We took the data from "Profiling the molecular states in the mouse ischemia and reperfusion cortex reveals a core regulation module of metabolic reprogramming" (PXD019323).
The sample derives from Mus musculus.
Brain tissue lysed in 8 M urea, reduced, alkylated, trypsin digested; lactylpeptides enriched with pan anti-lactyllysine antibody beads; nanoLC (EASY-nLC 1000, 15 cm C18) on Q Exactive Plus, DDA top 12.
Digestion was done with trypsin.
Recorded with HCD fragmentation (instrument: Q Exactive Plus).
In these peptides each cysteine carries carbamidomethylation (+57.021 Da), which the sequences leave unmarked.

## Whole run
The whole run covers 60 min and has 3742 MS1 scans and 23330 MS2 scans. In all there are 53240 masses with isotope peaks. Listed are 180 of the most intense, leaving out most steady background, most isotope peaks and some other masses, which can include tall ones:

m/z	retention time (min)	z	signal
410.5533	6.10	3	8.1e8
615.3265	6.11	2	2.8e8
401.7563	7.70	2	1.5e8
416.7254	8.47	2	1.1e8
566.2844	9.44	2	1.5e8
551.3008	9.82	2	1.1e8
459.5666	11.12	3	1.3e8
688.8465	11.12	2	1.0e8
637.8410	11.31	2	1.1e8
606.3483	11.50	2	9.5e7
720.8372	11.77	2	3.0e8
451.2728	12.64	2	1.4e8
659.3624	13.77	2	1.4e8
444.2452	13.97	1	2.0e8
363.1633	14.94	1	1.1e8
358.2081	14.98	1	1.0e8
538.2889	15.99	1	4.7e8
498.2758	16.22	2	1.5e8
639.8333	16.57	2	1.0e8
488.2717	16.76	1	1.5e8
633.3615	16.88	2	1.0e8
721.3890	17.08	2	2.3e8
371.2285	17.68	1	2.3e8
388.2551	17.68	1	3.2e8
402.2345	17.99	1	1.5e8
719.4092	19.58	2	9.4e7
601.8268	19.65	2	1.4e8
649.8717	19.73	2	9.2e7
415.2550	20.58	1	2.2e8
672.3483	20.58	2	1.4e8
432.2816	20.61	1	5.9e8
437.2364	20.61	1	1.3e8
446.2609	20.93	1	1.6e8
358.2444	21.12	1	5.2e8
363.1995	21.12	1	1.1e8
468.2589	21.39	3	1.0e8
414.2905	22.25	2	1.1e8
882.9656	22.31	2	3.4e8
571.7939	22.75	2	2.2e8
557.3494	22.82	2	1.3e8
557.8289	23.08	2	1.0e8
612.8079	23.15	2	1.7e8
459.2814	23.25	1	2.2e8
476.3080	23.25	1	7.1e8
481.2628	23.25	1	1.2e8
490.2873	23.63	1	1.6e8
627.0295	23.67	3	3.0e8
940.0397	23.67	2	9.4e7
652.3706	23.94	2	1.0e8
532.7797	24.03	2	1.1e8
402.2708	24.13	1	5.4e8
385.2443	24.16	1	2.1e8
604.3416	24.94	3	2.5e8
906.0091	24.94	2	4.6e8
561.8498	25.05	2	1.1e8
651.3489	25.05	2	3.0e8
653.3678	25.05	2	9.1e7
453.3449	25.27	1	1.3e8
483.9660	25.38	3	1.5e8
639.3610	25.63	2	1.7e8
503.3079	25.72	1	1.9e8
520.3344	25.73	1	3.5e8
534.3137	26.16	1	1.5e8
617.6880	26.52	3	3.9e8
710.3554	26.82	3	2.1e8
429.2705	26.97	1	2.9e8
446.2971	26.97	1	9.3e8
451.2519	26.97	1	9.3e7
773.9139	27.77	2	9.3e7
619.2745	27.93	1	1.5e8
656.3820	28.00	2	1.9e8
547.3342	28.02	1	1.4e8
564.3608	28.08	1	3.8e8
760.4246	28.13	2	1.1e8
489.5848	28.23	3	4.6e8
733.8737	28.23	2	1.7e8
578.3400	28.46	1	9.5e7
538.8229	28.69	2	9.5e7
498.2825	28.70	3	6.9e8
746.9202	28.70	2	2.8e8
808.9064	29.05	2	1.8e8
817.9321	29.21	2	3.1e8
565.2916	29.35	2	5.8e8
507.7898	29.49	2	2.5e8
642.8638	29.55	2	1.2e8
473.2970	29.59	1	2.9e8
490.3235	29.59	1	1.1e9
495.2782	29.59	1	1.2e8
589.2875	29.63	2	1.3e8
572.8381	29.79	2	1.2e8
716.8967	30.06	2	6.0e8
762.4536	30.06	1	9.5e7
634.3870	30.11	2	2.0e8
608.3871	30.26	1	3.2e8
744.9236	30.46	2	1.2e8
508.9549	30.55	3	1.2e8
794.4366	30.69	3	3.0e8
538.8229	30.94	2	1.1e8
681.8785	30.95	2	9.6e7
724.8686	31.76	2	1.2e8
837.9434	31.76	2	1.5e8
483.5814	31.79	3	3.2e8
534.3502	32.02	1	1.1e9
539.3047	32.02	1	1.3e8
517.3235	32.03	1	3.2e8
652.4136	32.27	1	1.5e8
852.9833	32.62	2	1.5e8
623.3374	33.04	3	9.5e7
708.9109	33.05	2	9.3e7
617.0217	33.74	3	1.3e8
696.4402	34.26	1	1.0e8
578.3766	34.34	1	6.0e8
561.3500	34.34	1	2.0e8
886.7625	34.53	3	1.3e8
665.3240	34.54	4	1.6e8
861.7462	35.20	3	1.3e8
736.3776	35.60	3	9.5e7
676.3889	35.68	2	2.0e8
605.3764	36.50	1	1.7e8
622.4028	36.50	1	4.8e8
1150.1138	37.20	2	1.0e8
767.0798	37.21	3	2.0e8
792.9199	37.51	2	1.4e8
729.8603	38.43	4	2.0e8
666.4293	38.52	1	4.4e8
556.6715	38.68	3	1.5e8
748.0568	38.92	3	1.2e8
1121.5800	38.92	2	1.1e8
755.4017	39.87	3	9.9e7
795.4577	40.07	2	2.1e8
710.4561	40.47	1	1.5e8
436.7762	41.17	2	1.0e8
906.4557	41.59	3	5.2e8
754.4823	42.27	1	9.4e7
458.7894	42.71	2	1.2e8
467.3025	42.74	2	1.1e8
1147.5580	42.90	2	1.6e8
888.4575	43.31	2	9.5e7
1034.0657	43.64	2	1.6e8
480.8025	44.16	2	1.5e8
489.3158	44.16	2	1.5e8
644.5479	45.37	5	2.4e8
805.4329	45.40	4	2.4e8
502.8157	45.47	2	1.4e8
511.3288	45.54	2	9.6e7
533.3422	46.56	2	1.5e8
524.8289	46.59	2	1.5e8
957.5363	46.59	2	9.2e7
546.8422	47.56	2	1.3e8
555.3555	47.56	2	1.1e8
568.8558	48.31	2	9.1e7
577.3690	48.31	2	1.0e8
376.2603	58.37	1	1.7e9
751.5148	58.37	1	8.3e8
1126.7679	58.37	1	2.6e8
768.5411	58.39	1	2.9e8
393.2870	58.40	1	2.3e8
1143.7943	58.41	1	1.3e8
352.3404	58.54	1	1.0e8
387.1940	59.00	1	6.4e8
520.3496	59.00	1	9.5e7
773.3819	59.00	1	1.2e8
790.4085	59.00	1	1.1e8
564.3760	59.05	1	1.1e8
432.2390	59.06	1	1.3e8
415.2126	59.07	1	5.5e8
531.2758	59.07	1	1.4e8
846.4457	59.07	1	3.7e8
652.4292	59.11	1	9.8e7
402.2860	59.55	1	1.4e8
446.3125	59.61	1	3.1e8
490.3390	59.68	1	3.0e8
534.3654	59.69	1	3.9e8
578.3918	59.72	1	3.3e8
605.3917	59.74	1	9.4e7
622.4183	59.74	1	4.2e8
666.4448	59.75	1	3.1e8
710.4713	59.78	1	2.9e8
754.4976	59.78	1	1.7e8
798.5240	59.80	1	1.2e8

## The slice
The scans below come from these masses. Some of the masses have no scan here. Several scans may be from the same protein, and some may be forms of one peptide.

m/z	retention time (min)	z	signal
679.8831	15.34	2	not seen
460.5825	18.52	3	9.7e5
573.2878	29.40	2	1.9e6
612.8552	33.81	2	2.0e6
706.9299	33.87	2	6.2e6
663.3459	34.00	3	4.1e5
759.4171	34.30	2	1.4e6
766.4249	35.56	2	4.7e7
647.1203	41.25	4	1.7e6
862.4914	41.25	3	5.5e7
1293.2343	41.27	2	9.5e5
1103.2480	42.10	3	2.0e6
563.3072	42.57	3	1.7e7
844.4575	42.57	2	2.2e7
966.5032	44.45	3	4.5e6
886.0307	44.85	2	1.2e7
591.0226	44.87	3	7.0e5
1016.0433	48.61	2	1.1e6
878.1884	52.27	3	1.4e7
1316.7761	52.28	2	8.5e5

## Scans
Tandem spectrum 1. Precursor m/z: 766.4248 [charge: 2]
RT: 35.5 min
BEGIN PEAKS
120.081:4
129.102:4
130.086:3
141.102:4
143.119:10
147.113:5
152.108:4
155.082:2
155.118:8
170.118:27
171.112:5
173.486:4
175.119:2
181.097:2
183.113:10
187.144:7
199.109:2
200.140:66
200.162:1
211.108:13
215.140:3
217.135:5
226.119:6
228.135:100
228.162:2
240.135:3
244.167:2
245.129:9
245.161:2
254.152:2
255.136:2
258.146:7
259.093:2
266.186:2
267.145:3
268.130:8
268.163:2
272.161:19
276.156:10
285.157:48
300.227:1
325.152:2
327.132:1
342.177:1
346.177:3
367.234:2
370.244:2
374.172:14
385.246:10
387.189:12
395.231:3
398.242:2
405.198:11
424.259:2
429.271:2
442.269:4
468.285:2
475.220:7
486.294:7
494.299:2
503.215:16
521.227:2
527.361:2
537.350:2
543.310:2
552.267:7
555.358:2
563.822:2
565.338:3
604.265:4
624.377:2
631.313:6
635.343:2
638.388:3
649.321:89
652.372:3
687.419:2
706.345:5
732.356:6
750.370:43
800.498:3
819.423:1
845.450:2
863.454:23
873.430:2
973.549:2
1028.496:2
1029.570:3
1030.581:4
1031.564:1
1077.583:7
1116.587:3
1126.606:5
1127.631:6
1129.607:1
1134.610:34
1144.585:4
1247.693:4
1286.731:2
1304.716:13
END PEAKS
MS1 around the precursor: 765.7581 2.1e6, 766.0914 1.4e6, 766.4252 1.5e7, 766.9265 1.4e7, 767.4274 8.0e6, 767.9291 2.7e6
Sequence: NLGIGK[hydroxyisobutyryl]ITPFEEK
Estimated confidence: 0.90
Source protein: Malate dehydrogenase, mitochondrial (Mdh2, P08249)
Fragment ions: 228.135 is b2 | 649.321 is y5 | 200.140 is a2 | 285.157 is b3 | 750.370 is y6 | 1134.610 is y9 | 863.454 is y7 | 272.161 is int(GK[hydroxyisobutyryl]) | 503.215 is int(PFEE) | 374.172 is int(PFE) | 1304.716 is y11 | 211.108 is b2-NH3 | 387.189 is y3-H2O | 405.198 is y3 | 276.156 is y2 | 143.119 is int(LG-CO) | 385.246 is int(IGK[hydroxyisobutyryl]) | 245.129 is int(PF) | 268.130 is b3-NH3 | 552.267 is y4 | 475.220 is int(TPFE) | 187.144 is int(IT-CO) | 1077.583 is y8 | 258.146 is y2-H2O | 486.294 is int(GK[hydroxyisobutyryl]IT) | 631.313 is y5-H2O | 732.356 is y6-H2O | 171.112 is int(LG) | 217.135 is int(PF-CO) | 147.113 is y1 | 129.102 is y1-H2O | 1247.693 is y10 | 442.269 is b8++ | 120.081 is immonium F | 215.140 is int(IT) | 652.372 is b6-NH3 | 1116.587 is y9-H2O | 346.177 is int(TPF) | 267.145 is b3-H2O | 130.086 is y1-NH3 | 429.271 is int(K[hydroxyisobutyryl]IT) | 244.167 is int(GK[hydroxyisobutyryl]-CO) | 199.109 is int(TP) | 398.242 is b4 | 181.097 is int(TP-H2O) | 845.450 is y7-H2O | 259.093 is int(EE) | 370.244 is a4

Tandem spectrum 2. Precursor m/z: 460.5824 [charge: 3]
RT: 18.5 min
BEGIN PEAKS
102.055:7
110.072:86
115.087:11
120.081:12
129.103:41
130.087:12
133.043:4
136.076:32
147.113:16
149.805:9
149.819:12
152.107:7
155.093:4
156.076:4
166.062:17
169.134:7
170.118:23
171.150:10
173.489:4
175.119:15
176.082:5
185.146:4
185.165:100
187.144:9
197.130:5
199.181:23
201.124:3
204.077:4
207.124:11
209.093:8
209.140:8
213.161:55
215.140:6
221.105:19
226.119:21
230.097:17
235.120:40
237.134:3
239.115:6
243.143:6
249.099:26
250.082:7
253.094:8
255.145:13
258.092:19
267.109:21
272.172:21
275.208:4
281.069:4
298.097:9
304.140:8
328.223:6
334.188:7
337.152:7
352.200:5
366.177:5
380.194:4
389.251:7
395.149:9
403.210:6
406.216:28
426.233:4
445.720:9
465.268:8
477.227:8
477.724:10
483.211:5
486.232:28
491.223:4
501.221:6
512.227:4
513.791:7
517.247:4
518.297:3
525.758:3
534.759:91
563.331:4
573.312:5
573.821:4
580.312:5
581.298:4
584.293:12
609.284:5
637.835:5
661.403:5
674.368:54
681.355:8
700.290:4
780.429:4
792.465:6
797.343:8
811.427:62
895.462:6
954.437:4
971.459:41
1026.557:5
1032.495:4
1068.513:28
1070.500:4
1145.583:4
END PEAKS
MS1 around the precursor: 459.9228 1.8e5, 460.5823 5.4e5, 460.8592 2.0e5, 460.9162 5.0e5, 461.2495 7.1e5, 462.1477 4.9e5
Sequence: LVVPCHK[hydroxyisobutyryl]GMPR
Estimated confidence: 0.90
Source protein: Tyrosine-protein kinase Fyn (Fyn, P39688)
Fragment ions: 185.165 is a2 | 534.759 is y8++ | 110.072 is immonium H | 811.427 is y6 | 213.161 is b2 | 674.368 is y5 | 971.459 is y7 | 1068.513 is y8 | 486.232 is y7++ | 406.216 is y6++ | 272.172 is y2 | 258.092 is int(PC) | 230.097 is int(PC-CO) | 175.119 is y1 | 255.145 is y2-NH3 | 584.293 is y9++ | 477.724 is y7-NH3++ | 298.097 is int(CH) | 395.149 is int(PCH) | 797.343 is int(PCHK[hydroxyisobutyryl]GM) | 169.134 is int(VP-CO) | 403.210 is y3 | 352.200 is int(HK[hydroxyisobutyryl]) | 609.284 is int(PCHK[hydroxyisobutyryl]) | 197.130 is int(VP) | 133.043 is immonium C(cam) | 512.227 is int(CHK[hydroxyisobutyryl]) | 954.437 is y7-NH3

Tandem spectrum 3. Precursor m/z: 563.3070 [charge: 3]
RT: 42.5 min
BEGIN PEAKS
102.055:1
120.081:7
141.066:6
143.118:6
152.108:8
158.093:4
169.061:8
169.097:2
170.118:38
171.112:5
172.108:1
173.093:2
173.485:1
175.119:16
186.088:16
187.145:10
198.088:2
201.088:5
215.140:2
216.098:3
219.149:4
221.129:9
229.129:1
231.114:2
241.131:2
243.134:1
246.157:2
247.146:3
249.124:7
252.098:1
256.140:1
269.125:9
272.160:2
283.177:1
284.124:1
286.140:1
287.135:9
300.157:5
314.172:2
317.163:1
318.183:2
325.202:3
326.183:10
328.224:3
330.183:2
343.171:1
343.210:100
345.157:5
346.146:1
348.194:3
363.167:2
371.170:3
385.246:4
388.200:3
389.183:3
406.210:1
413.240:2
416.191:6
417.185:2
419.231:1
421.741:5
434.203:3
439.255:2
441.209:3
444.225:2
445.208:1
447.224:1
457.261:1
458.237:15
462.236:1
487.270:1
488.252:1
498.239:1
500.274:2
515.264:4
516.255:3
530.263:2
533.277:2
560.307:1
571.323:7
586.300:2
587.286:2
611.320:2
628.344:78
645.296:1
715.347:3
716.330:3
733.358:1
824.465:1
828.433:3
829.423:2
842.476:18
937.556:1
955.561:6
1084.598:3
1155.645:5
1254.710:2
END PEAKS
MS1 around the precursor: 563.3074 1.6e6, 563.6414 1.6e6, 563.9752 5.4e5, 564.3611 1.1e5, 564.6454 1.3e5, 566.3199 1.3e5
Sequence: ANTFVAELK[hydroxyisobutyryl]GLDPAR
Estimated confidence: 0.90
Source protein: Malate dehydrogenase, mitochondrial (Mdh2, P08249)
Fragment ions: 343.210 is y3 | 628.344 is y6 | 842.476 is y7 | 175.119 is y1 | 186.088 is b2 | 458.237 is y4 | 326.183 is y3-NH3 | 221.129 is int(TF-CO) | 287.135 is b3 | 269.125 is b3-H2O | 169.061 is b2-NH3 | 249.124 is int(TF) | 571.323 is y5 | 120.081 is immonium F | 955.561 is y8 | 143.118 is int(VA-CO) | 416.191 is b4-H2O | 1155.645 is y10 | 171.112 is int(VA) | 300.157 is int(VAE) | 201.088 is int(AE) | 345.157 is int(NTF-H2O) | 421.741 is y7++ | 515.264 is b5-H2O | 385.246 is int(LK[hydroxyisobutyryl]G) | 219.149 is int(FV-CO) | 158.093 is a2 | 1084.598 is y9 | 715.347 is b7-H2O | 434.203 is b4 | 216.098 is int(NT) | 247.146 is int(FV) | 325.202 is y3-H2O | 716.330 is b7-NH3 | 441.209 is y4-NH3 | 828.433 is b8-H2O | 328.224 is int(LK[hydroxyisobutyryl]) | 348.194 is int(TFV) | 169.097 is int(PA) | 586.300 is b6-H2O | 500.274 is int(K[hydroxyisobutyryl]GLD) | 215.140 is int(EL-CO) | 231.114 is int(TF-H2O) | 587.286 is b6-NH3 | 272.160 is int(K[hydroxyisobutyryl]G) | 1254.710 is y11 | 363.167 is int(NTF) | 413.240 is int(VAEL) | 611.320 is y6-NH3 | 330.183 is int(TFV-H2O) | 533.277 is b5 | 314.172 is int(AEL) | 173.093 is int(AE-CO) | 318.183 is int(FVA) | 246.157 is y2 | 198.088 is int(NT-H2O) | 419.231 is int(TFVA) | 462.236 is int(NTFV) | 243.134 is int(EL) | 824.465 is y7-H2O | 102.055 is immonium E | 229.129 is y2-NH3 | 172.108 is y3++ | 286.140 is int(GLD) | 447.224 is int(FVAE) | 733.358 is b7 | 406.210 is a4 | 937.556 is y8-H2O | 284.124 is int(DPA)

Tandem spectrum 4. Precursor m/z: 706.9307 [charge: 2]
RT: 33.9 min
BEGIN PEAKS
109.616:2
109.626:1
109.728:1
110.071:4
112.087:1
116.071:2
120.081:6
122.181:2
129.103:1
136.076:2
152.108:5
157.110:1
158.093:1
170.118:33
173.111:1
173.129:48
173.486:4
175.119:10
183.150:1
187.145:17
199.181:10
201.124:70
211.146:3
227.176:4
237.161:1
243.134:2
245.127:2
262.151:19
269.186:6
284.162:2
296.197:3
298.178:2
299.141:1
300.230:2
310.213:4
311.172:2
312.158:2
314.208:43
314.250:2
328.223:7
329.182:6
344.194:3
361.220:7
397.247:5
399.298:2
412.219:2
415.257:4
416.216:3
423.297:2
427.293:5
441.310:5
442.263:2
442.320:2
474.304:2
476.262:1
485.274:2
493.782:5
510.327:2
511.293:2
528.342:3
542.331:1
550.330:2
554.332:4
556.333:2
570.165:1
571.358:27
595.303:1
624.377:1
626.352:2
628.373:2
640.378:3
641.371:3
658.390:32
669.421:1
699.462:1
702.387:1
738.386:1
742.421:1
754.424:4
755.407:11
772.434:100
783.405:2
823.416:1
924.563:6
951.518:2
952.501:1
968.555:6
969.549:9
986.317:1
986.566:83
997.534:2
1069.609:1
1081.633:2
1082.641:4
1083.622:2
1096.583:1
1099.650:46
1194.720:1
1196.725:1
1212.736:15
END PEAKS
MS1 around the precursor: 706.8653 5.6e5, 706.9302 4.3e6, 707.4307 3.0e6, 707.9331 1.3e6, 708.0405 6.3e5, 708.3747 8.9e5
Sequence: SLLLK[hydroxyisobutyryl]NSPLVSR
Estimated confidence: 0.90
Source protein: Malate dehydrogenase, mitochondrial (Mdh2, P08249)
Fragment ions: 772.434 is y7 | 986.566 is y8 | 201.124 is b2 | 173.129 is a2 | 1099.650 is y9 | 314.208 is b3 | 658.390 is y6 | 571.358 is y5 | 262.151 is y2 | 1212.736 is y10 | 755.407 is y7-NH3 | 175.119 is y1 | 199.181 is int(LL-CO) | 328.223 is int(LK[hydroxyisobutyryl]) | 361.220 is y3 | 329.182 is int(K[hydroxyisobutyryl]N) | 968.555 is y8-H2O | 493.782 is y8++ | 427.293 is b4 | 397.247 is int(SPLV) | 441.310 is int(LLK[hydroxyisobutyryl]) | 310.213 is int(PLV) | 554.332 is y5-NH3 | 227.176 is int(LL) | 754.424 is y7-H2O | 296.197 is b3-H2O | 344.194 is y3-NH3 | 416.216 is int(K[hydroxyisobutyryl]NS) | 211.146 is int(PL) | 640.378 is y6-H2O | 245.127 is y2-NH3 | 550.330 is y9++ | 412.219 is int(NSPL) | 298.178 is int(SPL) | 485.274 is y8-NH3++ | 474.304 is y4 | 300.230 is int(LK[hydroxyisobutyryl]-CO) | 399.298 is a4 | 1081.633 is y9-H2O | 1194.720 is y10-H2O | 158.093 is y1-NH3 | 183.150 is int(PL-CO) | 157.110 is y1-H2O | 112.087 is immonium R-NH3

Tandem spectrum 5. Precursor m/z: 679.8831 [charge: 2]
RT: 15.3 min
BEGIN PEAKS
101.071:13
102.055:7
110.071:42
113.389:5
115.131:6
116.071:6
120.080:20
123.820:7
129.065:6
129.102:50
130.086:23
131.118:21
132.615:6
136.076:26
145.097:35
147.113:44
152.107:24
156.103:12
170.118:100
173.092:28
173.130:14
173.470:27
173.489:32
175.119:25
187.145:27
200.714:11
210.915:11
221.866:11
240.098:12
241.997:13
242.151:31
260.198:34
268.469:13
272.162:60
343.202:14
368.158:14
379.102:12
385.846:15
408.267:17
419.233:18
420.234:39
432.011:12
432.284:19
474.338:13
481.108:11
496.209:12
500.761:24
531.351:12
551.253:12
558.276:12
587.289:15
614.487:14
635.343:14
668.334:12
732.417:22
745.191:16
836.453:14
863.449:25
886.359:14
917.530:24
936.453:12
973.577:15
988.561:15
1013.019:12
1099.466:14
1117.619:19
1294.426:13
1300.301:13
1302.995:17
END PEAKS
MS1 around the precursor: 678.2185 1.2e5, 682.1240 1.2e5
Sequence: IQEAGTEVVK[hydroxyisobutyryl]AK
Estimated confidence: 0.40
Could also be: none of these (prob. 0.60)
Source protein: Malate dehydrogenase, mitochondrial (Mdh2, P08249), if the peptide is right
Fragment ions: 129.102 is y1-H2O | 147.113 is y1 | 242.151 is b2 | 917.530 is y8 | 130.086 is y1-NH3 | 1117.619 is y10 | 432.284 is y3 | 988.561 is y9 | 343.202 is a3 | 101.071 is immonium Q | 531.351 is y4 | 102.055 is immonium E

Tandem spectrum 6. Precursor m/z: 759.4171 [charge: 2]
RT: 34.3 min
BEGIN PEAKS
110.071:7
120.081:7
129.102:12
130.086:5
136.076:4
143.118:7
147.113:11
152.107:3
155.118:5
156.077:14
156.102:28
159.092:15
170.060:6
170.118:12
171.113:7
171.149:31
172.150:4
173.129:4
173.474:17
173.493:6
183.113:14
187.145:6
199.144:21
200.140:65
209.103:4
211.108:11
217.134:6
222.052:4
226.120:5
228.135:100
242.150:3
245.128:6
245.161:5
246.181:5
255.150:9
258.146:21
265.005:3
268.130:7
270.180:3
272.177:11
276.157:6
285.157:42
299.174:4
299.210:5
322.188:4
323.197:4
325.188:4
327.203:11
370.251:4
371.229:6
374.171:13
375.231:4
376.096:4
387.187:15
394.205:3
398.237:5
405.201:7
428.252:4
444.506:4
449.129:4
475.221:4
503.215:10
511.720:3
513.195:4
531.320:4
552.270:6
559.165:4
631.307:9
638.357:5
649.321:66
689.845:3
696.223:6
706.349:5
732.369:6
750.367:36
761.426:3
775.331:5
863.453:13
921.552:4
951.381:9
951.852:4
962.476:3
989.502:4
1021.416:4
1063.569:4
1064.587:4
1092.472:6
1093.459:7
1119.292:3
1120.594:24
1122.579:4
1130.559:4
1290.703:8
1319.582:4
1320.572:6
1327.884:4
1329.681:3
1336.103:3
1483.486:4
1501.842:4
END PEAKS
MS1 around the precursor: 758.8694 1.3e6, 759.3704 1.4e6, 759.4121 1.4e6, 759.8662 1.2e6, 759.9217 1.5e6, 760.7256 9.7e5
Compared with scan 1, the neutral mass is about 14.02 Da lighter. Shared peaks include scan 1's b4, y1, y2, y3, y4, y5, y6 and y7. Shifted by that mass: that scan's y8 to 1063.569, y9 to 1120.594, y11 to 1290.703.
Sequence: NLGIGK[Lactyl]ITPFEEK
Estimated confidence: 0.90
Source protein: Malate dehydrogenase, mitochondrial (Mdh2, P08249)
Fragment ions: 228.135 is b2 | 649.321 is y5 | 200.140 is a2 | 285.157 is b3 | 750.367 is y6 | 1120.594 is y9 | 258.146 is y2-H2O | 387.187 is y3-H2O | 863.453 is y7 | 374.171 is int(PFE) | 129.102 is y1-H2O | 211.108 is b2-NH3 | 147.113 is y1 | 503.215 is int(PFEE) | 631.307 is y5-H2O | 1290.703 is y11 | 120.081 is immonium F | 405.201 is y3 | 143.118 is int(LG-CO) | 171.113 is int(LG) | 268.130 is b3-NH3 | 245.128 is int(PF) | 371.229 is int(IGK[Lactyl]) | 276.157 is y2 | 552.270 is y4 | 217.134 is int(PF-CO) | 732.369 is y6-H2O | 130.086 is y1-NH3 | 638.357 is b6-NH3 | 398.237 is b4 | 1063.569 is y8 | 475.221 is int(TPFE) | 428.252 is int(GIGK[Lactyl])

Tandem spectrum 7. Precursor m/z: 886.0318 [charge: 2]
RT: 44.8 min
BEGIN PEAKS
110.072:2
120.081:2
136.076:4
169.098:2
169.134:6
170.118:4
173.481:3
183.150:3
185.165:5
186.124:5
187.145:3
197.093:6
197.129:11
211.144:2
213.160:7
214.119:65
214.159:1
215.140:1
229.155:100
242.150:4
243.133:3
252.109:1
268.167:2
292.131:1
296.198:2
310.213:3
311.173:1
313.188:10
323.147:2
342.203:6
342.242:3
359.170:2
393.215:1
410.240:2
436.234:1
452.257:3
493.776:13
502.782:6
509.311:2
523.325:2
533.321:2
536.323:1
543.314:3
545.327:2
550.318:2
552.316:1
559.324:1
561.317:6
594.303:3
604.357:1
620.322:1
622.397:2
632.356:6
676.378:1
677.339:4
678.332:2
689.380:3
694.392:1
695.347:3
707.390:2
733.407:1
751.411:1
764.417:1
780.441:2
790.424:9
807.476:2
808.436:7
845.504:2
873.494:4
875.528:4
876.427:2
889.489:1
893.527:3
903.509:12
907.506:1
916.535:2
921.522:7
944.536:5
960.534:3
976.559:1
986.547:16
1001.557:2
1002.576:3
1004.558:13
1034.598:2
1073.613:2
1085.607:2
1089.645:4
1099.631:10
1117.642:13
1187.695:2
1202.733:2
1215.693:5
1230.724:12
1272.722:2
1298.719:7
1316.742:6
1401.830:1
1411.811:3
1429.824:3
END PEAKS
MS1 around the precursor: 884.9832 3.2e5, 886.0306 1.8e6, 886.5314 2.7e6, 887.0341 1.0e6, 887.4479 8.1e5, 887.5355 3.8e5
Sequence: VNVPVIGGHAGK[hydroxyisobutyryl]TIIPL
Estimated confidence: 0.90
Source protein: Malate dehydrogenase, mitochondrial (Mdh2, P08249)
Fragment ions: 229.155 is y2 | 214.119 is b2 | 197.129 is int(VP) | 313.188 is b3 | 1298.719 is b13-H2O | 213.160 is int(VI) | 561.317 is int(PVIGGH) | 169.134 is int(VP-CO) | 197.093 is b2-NH3 | 1316.742 is b13 | 1215.693 is b12 | 186.124 is a2 | 185.165 is int(VI-CO) | 944.536 is b10 | 873.494 is b9 | 187.145 is int(TI-CO) | 1429.824 is b14 | 310.213 is int(PVI) | 342.242 is y3 | 1411.811 is b14-H2O | 845.504 is a9 | 1001.557 is b11 | 509.311 is b5 | 1187.695 is a12 | 410.240 is b4 | 323.147 is int(GGHA) | 211.144 is y2-H2O | 622.397 is b6 | 110.072 is immonium H | 296.198 is int(VPV) | 916.535 is a10 | 215.140 is int(TI) | 311.173 is int(NVP) | 393.215 is b4-NH3 | 1401.830 is a14 | 252.109 is int(GGH)

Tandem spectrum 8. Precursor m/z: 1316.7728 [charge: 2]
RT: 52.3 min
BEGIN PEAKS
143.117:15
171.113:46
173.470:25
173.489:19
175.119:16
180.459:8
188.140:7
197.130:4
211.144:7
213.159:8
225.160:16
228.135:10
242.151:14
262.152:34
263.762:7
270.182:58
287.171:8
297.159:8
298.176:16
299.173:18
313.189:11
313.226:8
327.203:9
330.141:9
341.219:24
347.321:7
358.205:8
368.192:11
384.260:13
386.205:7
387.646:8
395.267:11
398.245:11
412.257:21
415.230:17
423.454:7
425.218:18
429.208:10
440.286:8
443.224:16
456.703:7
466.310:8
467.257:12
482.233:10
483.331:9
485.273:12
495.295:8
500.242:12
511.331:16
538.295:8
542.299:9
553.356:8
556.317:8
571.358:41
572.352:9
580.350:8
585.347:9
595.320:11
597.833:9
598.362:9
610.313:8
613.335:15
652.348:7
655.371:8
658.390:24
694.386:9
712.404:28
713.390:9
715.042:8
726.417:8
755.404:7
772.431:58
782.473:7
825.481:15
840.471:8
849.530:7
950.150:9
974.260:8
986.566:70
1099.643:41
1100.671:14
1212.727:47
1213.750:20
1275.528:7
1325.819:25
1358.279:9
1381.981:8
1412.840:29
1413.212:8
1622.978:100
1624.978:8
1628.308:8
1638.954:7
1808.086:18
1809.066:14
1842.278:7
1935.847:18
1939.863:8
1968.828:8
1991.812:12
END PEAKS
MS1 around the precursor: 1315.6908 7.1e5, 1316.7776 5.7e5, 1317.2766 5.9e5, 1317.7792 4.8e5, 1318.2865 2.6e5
Against scan 4, this peptide measures about 1219.68 Da heavier. Recurring here: that scan's y1, y2, y5, y6, y7, y8, y9 and y10.
Sequence: VAVLGASGGIGQPLSLLLK[hydroxyisobutyryl]NSPLVSR
Estimated confidence: 0.90
Source protein: Malate dehydrogenase, mitochondrial (Mdh2, P08249)
Fragment ions: 1622.978 is y14 | 986.566 is y8 | 772.431 is y7 | 270.182 is b3 | 1212.727 is y10 | 171.113 is b2 | 571.358 is y5 | 1099.643 is y9 | 262.152 is y2 | 1412.840 is y12 | 712.404 is b9 | 1325.819 is y11 | 658.390 is y6 | 341.219 is int(AVLG) | 1808.086 is y16 | 299.173 is int(IGQ) | 175.119 is y1 | 298.176 is int(PLS) | 511.331 is b6 | 825.481 is b10 | 143.117 is a2 | 242.151 is int(LGA) | 228.135 is int(GGI) | 598.362 is b7 | 694.386 is b9-H2O | 483.331 is a6 | 440.286 is b5 | 213.159 is int(VL) | 655.371 is b8 | 580.350 is b7-H2O | 553.356 is y5-H2O | 755.404 is y7-NH3 | 211.144 is int(PL)

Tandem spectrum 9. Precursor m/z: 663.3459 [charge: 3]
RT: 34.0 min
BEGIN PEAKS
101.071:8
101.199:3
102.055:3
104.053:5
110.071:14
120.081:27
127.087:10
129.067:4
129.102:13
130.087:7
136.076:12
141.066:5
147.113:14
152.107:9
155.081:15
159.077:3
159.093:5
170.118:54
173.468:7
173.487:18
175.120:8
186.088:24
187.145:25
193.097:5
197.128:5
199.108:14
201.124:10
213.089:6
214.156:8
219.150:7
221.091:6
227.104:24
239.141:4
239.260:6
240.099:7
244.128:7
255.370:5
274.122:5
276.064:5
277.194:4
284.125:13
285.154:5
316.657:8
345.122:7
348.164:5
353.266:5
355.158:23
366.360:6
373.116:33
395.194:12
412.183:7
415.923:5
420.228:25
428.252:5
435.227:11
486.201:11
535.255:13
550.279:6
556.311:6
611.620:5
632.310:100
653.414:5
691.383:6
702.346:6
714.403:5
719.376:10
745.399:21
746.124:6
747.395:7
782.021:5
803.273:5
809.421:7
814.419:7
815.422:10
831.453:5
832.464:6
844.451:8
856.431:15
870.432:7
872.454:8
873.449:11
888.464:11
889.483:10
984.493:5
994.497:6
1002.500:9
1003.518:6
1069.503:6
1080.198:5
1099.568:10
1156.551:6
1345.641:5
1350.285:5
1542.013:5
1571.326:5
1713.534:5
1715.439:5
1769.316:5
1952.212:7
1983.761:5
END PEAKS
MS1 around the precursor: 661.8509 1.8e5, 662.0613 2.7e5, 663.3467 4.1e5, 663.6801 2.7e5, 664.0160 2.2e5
Sequence: ANVK[hydroxyisobutyryl]GYLGPEQLPDCLK
Estimated confidence: 0.85
Could also be: none of these (prob. 0.15)
Source protein: Malate dehydrogenase, mitochondrial (Mdh2, P08249)
Fragment ions: 632.310 is y5 | 373.116 is int(PDC) | 420.228 is y3 | 186.088 is b2 | 745.399 is y6 | 856.431 is y7-NH3 | 147.113 is y1 | 535.255 is y4 | 284.125 is int(GPE) | 129.102 is y1-H2O | 136.076 is immonium Y | 873.449 is y7 | 486.201 is int(LPDC) | 435.227 is int(K[hydroxyisobutyryl]GY) | 815.422 is b7-NH3 | 889.483 is b8 | 719.376 is b6 | 1002.500 is y8 | 316.657 is y5++ | 872.454 is b8-NH3 | 101.071 is immonium Q | 130.087 is y1-NH3 | 412.183 is int(GPEQ) | 550.279 is y9++ | 691.383 is a6 | 556.311 is b5 | 702.346 is b6-NH3 | 832.464 is b7 | 1156.551 is y10 | 428.252 is int(NVK[hydroxyisobutyryl]) | 285.154 is b3 | 984.493 is y8-H2O | 102.055 is immonium E

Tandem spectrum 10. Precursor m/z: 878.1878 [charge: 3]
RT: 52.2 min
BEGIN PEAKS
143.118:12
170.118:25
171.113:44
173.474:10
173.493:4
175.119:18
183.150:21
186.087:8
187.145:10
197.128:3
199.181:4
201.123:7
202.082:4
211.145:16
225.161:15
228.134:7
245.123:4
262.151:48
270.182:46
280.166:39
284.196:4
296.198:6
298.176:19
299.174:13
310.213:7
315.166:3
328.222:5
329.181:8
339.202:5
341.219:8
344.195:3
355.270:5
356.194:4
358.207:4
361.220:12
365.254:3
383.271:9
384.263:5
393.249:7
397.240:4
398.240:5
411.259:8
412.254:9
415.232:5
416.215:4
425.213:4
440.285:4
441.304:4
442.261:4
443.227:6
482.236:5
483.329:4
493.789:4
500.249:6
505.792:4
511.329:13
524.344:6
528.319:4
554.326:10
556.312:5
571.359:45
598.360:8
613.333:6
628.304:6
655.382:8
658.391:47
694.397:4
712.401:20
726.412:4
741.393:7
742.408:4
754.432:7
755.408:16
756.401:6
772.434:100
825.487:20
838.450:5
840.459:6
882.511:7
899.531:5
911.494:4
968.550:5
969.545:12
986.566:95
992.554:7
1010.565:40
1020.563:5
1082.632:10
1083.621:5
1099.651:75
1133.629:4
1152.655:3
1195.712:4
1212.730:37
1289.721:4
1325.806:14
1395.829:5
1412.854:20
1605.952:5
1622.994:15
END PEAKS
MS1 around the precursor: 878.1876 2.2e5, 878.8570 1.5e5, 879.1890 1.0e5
The same neutral mass as scan 8, in a different charge state and at about the same time. Shared peaks include scan 8's y6, y7, y8, y9, y10, y11, y12 and y14.
Sequence: VAVLGASGGIGQPLSLLLK[hydroxyisobutyryl]NSPLVSR
Estimated confidence: 0.90
Source protein: Malate dehydrogenase, mitochondrial (Mdh2, P08249)
Fragment ions: 772.434 is y7 | 986.566 is y8 | 1099.651 is y9 | 262.151 is y2 | 658.391 is y6 | 270.182 is b3 | 571.359 is y5 | 171.113 is b2 | 1010.565 is b12 | 280.166 is int(PLS-H2O) | 1212.730 is y10 | 183.150 is int(PL-CO) | 712.401 is b9 | 825.487 is b10 | 1412.854 is y12 | 298.176 is int(PLS) | 175.119 is y1 | 755.408 is y7-NH3 | 211.145 is int(PL) | 1622.994 is y14 | 1325.806 is y11 | 511.329 is b6 | 299.174 is int(IGQ) | 969.545 is y8-NH3 | 361.220 is y3 | 143.118 is a2 | 554.326 is y5-NH3 | 1082.632 is y9-NH3 | 383.271 is b4 | 411.259 is int(PLSL) | 341.219 is int(AVLG) | 186.087 is int(GQ) | 655.382 is b8 | 329.181 is int(K[hydroxyisobutyryl]N) | 598.360 is b7 | 882.511 is b11 | 992.554 is b12-H2O | 310.213 is int(PLV) | 228.134 is int(GGI) | 754.432 is y7-H2O | 201.123 is int(LS) | 524.344 is int(PLSLL) | 328.222 is int(LK[hydroxyisobutyryl]) | 1605.952 is y14-NH3 | 968.550 is y8-H2O | 339.202 is int(QPL) | 355.270 is a4 | 1395.829 is y12-NH3 | 440.285 is b5 | 694.397 is b9-H2O | 483.329 is a6 | 1195.712 is y10-NH3 | 416.215 is int(K[hydroxyisobutyryl]NS) | 245.123 is y2-NH3 | 1289.721 is b15-H2O | 493.789 is y8++ | 356.194 is int(GIGQ) | 284.196 is int(AVL) | 202.082 is int(NS) | 315.166 is int(SGGI) | 365.254 is b4-H2O | 344.195 is y3-NH3

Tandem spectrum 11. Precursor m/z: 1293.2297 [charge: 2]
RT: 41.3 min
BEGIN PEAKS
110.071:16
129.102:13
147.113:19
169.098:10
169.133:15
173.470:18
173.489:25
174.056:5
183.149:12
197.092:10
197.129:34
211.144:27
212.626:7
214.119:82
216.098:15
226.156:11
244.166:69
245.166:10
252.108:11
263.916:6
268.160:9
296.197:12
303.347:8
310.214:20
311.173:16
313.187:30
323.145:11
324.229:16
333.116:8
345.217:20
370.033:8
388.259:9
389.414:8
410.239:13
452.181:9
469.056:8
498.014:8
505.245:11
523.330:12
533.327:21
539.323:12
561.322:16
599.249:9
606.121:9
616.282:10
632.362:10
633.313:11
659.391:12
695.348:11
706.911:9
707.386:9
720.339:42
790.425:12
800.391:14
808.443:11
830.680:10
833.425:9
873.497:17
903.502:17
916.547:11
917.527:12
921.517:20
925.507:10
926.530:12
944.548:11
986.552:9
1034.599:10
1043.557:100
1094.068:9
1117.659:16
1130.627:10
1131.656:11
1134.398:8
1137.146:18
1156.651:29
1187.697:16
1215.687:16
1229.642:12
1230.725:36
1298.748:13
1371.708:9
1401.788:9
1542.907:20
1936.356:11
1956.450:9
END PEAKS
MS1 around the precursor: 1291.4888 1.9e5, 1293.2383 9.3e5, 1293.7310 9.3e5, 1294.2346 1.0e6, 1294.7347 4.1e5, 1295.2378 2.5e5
Against scan 7, this peptide measures about 814.40 Da heavier. The peaks in common include that scan's b2, b3, b4, b9, b10 and b12. Shifted by that mass: that scan's y2 to 1043.557 (y9 here), y3 to 1156.651 (y10 here).
Sequence: VNVPVIGGHAGK[hydroxyisobutyryl]TIIPLISQCTPK
Estimated confidence: 0.90
Source protein: Malate dehydrogenase, mitochondrial (Mdh2, P08249)
Fragment ions: 1043.557 is y9 | 214.119 is b2 | 244.166 is y2 | 720.339 is y6 | 197.129 is int(VP) | 313.187 is b3 | 1156.651 is y10 | 211.144 is int(IP) | 310.214 is int(PVI) | 1542.907 is b15 | 345.217 is y3 | 147.113 is y1 | 1137.146 is y21++ | 873.497 is b9 | 311.173 is int(NVP) | 1187.697 is a12 | 110.071 is immonium H | 324.229 is int(IIP) | 1215.687 is b12 | 169.133 is int(VP-CO) | 216.098 is int(SQ) | 410.239 is b4 | 129.102 is y1-H2O | 183.149 is int(IP-CO) | 539.323 is int(PLISQ) | 296.197 is int(VPV) | 926.530 is b10-H2O | 505.245 is y4 | 944.548 is b10 | 323.145 is int(GGHA) | 633.313 is y5 | 252.108 is int(GGH) | 226.156 is y2-H2O | 925.507 is y16++ | 616.282 is y5-NH3 | 197.092 is b2-NH3 | 706.911 is b14-NH3++ | 833.425 is y7

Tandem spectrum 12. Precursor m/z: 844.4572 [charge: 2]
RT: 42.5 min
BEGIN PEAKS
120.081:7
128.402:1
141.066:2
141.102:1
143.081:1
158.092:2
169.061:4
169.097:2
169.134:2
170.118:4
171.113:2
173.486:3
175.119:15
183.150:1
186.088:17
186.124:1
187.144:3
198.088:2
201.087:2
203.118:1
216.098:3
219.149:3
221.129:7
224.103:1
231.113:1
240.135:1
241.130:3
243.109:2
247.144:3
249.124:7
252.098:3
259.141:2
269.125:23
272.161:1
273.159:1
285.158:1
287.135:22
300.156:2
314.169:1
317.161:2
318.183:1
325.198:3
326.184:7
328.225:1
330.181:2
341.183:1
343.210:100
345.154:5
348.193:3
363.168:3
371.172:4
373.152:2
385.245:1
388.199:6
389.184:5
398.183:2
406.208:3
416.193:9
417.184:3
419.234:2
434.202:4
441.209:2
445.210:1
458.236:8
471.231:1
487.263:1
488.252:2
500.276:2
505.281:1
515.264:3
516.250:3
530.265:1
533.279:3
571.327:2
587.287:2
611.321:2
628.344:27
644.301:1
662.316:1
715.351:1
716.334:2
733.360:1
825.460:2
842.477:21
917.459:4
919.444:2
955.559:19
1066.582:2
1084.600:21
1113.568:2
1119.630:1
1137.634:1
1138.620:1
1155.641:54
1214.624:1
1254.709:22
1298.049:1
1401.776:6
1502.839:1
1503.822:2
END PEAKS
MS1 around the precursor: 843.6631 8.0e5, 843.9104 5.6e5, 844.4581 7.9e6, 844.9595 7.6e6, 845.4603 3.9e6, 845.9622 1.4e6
The same neutral mass as scan 3, in a different charge state and at about the same time. The peaks in common include that scan's y4, y5, y6, y7, y8, y9, y10 and y11.
Sequence: ANTFVAELK[hydroxyisobutyryl]GLDPAR
Estimated confidence: 0.90
Source protein: Malate dehydrogenase, mitochondrial (Mdh2, P08249)
Fragment ions: 343.210 is y3 | 1155.641 is y10 | 628.344 is y6 | 269.125 is b3-H2O | 1254.709 is y11 | 287.135 is b3 | 842.477 is y7 | 1084.600 is y9 | 955.559 is y8 | 186.088 is b2 | 175.119 is y1 | 416.193 is b4-H2O | 458.236 is y4 | 249.124 is int(TF) | 221.129 is int(TF-CO) | 326.184 is y3-NH3 | 120.081 is immonium F | 1401.776 is y12 | 345.154 is int(NTF-H2O) | 434.202 is b4 | 169.061 is b2-NH3 | 516.250 is b5-NH3 | 515.264 is b5-H2O | 533.279 is b5 | 216.098 is int(NT) | 348.193 is int(TFV) | 406.208 is a4 | 325.198 is y3-H2O | 219.149 is int(FV-CO) | 247.144 is int(FV) | 363.168 is int(NTF) | 198.088 is int(NT-H2O) | 201.087 is int(AE) | 171.113 is int(VA) | 441.209 is y4-NH3 | 1066.582 is y9-H2O | 169.097 is int(PA) | 300.156 is int(VAE) | 500.276 is int(K[hydroxyisobutyryl]GLD) | 259.141 is a3 | 587.287 is b6-NH3 | 330.181 is int(TFV-H2O) | 571.327 is y5 | 716.334 is b7-NH3 | 611.321 is y6-NH3 | 158.092 is a2 | 1502.839 is y13 | 1137.634 is y10-H2O | 715.351 is b7-H2O | 231.113 is int(TF-H2O) | 505.281 is a5 | 733.360 is b7 | 318.183 is int(FVA) | 328.225 is int(LK[hydroxyisobutyryl]) | 141.102 is int(PA-CO) | 272.161 is int(K[hydroxyisobutyryl]G) | 385.245 is int(LK[hydroxyisobutyryl]G) | 1138.620 is y10-NH3

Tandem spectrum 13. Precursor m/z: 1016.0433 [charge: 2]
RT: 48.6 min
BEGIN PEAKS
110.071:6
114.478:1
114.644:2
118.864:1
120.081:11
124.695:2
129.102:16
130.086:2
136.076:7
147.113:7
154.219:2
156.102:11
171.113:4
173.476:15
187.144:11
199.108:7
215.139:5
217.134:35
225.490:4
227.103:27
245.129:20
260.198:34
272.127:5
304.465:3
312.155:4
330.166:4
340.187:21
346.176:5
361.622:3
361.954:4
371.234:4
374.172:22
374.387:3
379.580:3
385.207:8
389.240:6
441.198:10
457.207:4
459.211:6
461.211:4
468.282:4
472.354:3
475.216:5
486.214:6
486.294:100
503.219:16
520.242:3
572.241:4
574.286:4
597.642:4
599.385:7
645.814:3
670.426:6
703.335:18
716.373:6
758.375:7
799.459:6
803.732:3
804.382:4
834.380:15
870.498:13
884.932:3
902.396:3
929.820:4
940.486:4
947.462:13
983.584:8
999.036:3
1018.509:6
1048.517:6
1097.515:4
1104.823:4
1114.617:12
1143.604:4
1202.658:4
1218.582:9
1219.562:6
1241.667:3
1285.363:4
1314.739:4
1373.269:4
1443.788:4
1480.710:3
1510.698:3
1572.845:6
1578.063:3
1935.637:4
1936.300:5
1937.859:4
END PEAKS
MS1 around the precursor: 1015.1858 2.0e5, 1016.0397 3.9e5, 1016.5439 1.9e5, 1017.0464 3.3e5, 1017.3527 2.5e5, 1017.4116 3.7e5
Sequence: ITPFEEK[Lactyl]MIAEAIPELK
Estimated confidence: 0.90
Source protein: Malate dehydrogenase, mitochondrial (Mdh2, P08249)
Fragment ions: 486.294 is y4 | 260.198 is y2 | 374.172 is int(PFE) | 340.187 is int(IPE) | 703.335 is int(PFEEK[Lactyl]) | 503.219 is int(PFEE) | 129.102 is y1-H2O | 834.380 is int(PFEEK[Lactyl]M) | 870.498 is y8 | 1114.617 is y10 | 120.081 is immonium F | 187.144 is a2 | 441.198 is int(EEK[Lactyl]-H2O) | 983.584 is y9 | 147.113 is y1 | 599.385 is y5 | 1048.517 is b8 | 799.459 is y7 | 1572.845 is y13 | 389.240 is y3 | 459.211 is int(EEK[Lactyl]) | 670.426 is y6 | 272.127 is int(AEA) | 215.139 is b2 | 346.176 is int(TPF) | 371.234 is y3-H2O | 468.282 is y4-H2O | 1443.788 is y12 | 461.211 is int(EK[Lactyl]M) | 1314.739 is y11 | 130.086 is y1-NH3

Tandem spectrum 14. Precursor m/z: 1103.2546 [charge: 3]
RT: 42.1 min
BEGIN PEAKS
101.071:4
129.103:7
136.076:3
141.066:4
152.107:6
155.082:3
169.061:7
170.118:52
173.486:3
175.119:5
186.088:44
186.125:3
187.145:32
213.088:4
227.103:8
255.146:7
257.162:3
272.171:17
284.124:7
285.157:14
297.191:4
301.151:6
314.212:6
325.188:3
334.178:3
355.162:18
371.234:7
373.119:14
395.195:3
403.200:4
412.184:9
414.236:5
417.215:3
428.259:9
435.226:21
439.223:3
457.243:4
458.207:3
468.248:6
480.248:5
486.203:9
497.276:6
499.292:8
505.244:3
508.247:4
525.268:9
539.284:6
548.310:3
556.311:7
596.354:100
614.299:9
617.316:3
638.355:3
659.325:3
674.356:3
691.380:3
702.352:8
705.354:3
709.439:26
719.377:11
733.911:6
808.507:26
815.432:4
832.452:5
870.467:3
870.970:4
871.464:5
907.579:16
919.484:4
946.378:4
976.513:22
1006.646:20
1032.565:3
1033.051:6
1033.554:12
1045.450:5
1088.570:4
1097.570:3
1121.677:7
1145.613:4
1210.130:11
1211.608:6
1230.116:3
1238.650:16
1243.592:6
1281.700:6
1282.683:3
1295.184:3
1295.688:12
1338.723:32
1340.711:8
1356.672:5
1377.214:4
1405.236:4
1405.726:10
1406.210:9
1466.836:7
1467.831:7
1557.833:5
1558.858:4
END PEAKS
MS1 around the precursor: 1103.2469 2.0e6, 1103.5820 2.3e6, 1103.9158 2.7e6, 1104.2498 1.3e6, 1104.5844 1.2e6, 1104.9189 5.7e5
Relative to scan 9, the neutral mass is about 1319.73 Da heavier. Shared peaks include that scan's b2, b3, b5, b6 and b7. Shifted by that mass, divided by the ion's charge: that scan's y1 to 1466.836 (y14 here), y5++ to 976.513 (y18++ here), y9++ to 1210.130 (y22++ here).
Sequence: ANVK[hydroxyisobutyryl]GYLGPEQLPDCLKGCDVVVIPAGVPR
Estimated confidence: 0.90
Source protein: Malate dehydrogenase, mitochondrial (Mdh2, P08249)
Fragment ions: 596.354 is y6 | 186.088 is b2 | 1338.723 is y13 | 808.507 is y8 | 709.439 is y7 | 976.513 is y18++ | 435.226 is int(K[hydroxyisobutyryl]GY) | 1006.646 is y10 | 355.162 is int(PEQ) | 272.171 is y2 | 907.579 is y9 | 1238.650 is y23++ | 373.119 is int(PDC) | 285.157 is b3 | 1033.554 is y19++ 13C | 1210.130 is y22++ | 719.377 is b6 | 1405.726 is b25++ 13C | 428.259 is y4 | 614.299 is int(PDCLK) | 412.184 is int(GPEQ) | 486.203 is int(LPDC) | 499.292 is b4 | 702.352 is b6-NH3 | 227.103 is int(PE) | 1467.831 is y14 13C | 169.061 is b2-NH3 | 255.146 is y2-NH3 | 1121.677 is y11 | 284.124 is int(GPE) | 1466.836 is y14 | 371.234 is y3 | 556.311 is b5 | 1033.051 is y19++ | 1281.700 is y12 | 733.911 is y14++ | 468.248 is int(PEQL) | 539.284 is b5-NH3 | 1356.672 is b24++ | 175.119 is y1 | 871.464 is b8-H2O | 832.452 is b7 | 815.432 is b7-NH3 | 1405.236 is b25++ | 870.970 is y16++ 13C | 101.071 is immonium Q | 919.484 is y17-NH3++ | 213.088 is int(PD) | 1088.570 is y20-NH3++ | 691.380 is a6 | 136.076 is immonium Y | 1295.184 is y24++ | 325.188 is int(PAGV) | 257.162 is a3 | 155.082 is int(GP) | 1230.116 is y23-NH3++ | 1097.570 is p-NH3+++ | 186.125 is y3++ | 870.467 is y16++ | 334.178 is int(GYL) | 548.310 is int(K[hydroxyisobutyryl]GYL)

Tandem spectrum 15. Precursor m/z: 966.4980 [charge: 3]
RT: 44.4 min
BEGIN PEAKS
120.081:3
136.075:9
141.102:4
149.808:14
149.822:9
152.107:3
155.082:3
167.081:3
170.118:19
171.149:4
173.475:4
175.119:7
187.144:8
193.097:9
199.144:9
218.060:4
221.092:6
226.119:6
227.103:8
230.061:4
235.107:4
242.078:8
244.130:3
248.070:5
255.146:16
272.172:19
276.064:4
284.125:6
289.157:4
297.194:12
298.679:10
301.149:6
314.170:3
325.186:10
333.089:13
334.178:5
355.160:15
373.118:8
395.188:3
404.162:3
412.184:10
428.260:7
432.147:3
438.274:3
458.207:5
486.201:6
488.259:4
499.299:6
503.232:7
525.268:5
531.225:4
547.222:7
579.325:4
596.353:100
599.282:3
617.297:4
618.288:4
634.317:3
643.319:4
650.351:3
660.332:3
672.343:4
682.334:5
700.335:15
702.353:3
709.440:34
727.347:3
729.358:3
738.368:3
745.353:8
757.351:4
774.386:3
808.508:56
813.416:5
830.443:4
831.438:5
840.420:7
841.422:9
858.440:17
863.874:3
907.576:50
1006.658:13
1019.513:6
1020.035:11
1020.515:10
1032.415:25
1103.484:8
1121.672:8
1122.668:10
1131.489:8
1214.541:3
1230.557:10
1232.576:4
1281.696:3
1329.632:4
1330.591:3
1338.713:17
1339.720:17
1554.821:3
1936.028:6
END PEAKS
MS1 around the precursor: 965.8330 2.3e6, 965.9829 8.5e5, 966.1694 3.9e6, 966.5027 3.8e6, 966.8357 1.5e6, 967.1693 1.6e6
Sequence: GYLGPEQLPDCLK[hydroxyisobutyryl]GCDVVVIPAGVPR selected as M+2
Estimated confidence: 0.90
Source protein: Malate dehydrogenase, mitochondrial (Mdh2, P08249)
Fragment ions: 596.353 is y6 | 808.508 is y8 | 907.576 is y9 | 709.440 is y7 | 272.172 is y2 | 1338.713 is y13 | 1339.720 is y13 13C | 858.440 is b8 | 255.146 is y2-NH3 | 700.335 is int(PDCLK[hydroxyisobutyryl]) | 355.160 is int(PEQ) | 333.089 is int(GCD) | 1006.658 is y10 | 1122.668 is y11 13C | 1230.557 is b11 | 325.186 is int(PAGV) | 412.184 is int(GPEQ) | 298.679 is y6++ | 193.097 is a2 | 136.075 is immonium Y | 841.422 is b8-NH3 | 199.144 is int(VV) | 227.103 is int(PE) | 1121.672 is y11 | 745.353 is b7 | 373.118 is int(PDC) | 547.222 is int(K[hydroxyisobutyryl]GCD) | 840.420 is b8-H2O | 175.119 is y1 | 428.260 is y4 | 221.092 is b2 | 226.119 is int(PAG) | 486.201 is int(LPDC) | 284.125 is int(GPE) | 499.299 is y5 | 1019.513 is y18++ | 334.178 is b3 | 248.070 is int(DC-CO) | 276.064 is int(DC) | 579.325 is y6-NH3 | 171.149 is int(VV-CO) | 488.259 is b5 | 830.443 is a8 | 617.297 is b6 | 218.060 is int(GC) | 757.351 is int(PDCLK[hydroxyisobutyryl]G) | 314.170 is int(DVV) | 599.282 is b6-H2O | 1281.696 is y12 | 155.082 is int(GP) | 727.347 is b7-H2O

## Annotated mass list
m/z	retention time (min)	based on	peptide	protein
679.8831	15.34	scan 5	IQEAGTEVVK[hydroxyisobutyryl]AK (only a guess)	Mdh2, if the peptide is right
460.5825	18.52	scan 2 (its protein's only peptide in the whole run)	LVVPCHK[hydroxyisobutyryl]GMPR	Fyn (rests on one peptide)
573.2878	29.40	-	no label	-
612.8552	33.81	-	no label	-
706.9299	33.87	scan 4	SLLLK[hydroxyisobutyryl]NSPLVSR	Mdh2
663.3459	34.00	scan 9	ANVK[hydroxyisobutyryl]GYLGPEQLPDCLK	Mdh2
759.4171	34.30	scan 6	NLGIGK[Lactyl]ITPFEEK	Mdh2
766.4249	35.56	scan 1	NLGIGK[hydroxyisobutyryl]ITPFEEK	Mdh2
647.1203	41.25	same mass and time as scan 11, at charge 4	VNVPVIGGHAGK[hydroxyisobutyryl]TIIPLISQCTPK	Mdh2
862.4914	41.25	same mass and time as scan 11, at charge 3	VNVPVIGGHAGK[hydroxyisobutyryl]TIIPLISQCTPK	Mdh2
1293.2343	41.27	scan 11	VNVPVIGGHAGK[hydroxyisobutyryl]TIIPLISQCTPK	Mdh2
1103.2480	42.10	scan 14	ANVK[hydroxyisobutyryl]GYLGPEQLPDCLKGCDVVVIPAGVPR	Mdh2
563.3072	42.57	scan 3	ANTFVAELK[hydroxyisobutyryl]GLDPAR	Mdh2
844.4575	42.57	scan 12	ANTFVAELK[hydroxyisobutyryl]GLDPAR	Mdh2
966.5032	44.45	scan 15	GYLGPEQLPDCLK[hydroxyisobutyryl]GCDVVVIPAGVPR selected as M+2	Mdh2
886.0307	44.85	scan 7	VNVPVIGGHAGK[hydroxyisobutyryl]TIIPL	Mdh2
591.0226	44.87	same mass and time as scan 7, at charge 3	VNVPVIGGHAGK[hydroxyisobutyryl]TIIPL	Mdh2
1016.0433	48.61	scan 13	ITPFEEK[Lactyl]MIAEAIPELK	Mdh2
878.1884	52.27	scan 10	VAVLGASGGIGQPLSLLLK[hydroxyisobutyryl]NSPLVSR	Mdh2
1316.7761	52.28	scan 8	VAVLGASGGIGQPLSLLLK[hydroxyisobutyryl]NSPLVSR	Mdh2

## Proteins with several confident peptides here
- Scans 1, 3, 4, 6, 7, 8, 9, 10, 11, 12, 13, 14 and 15: 10 peptides of Malate dehydrogenase, mitochondrial (Mdh2, P08249). These scans cover residues 27-52, 75-104, 177-215 and 302-324 of its 338 residues. Scan 5 may belong here too.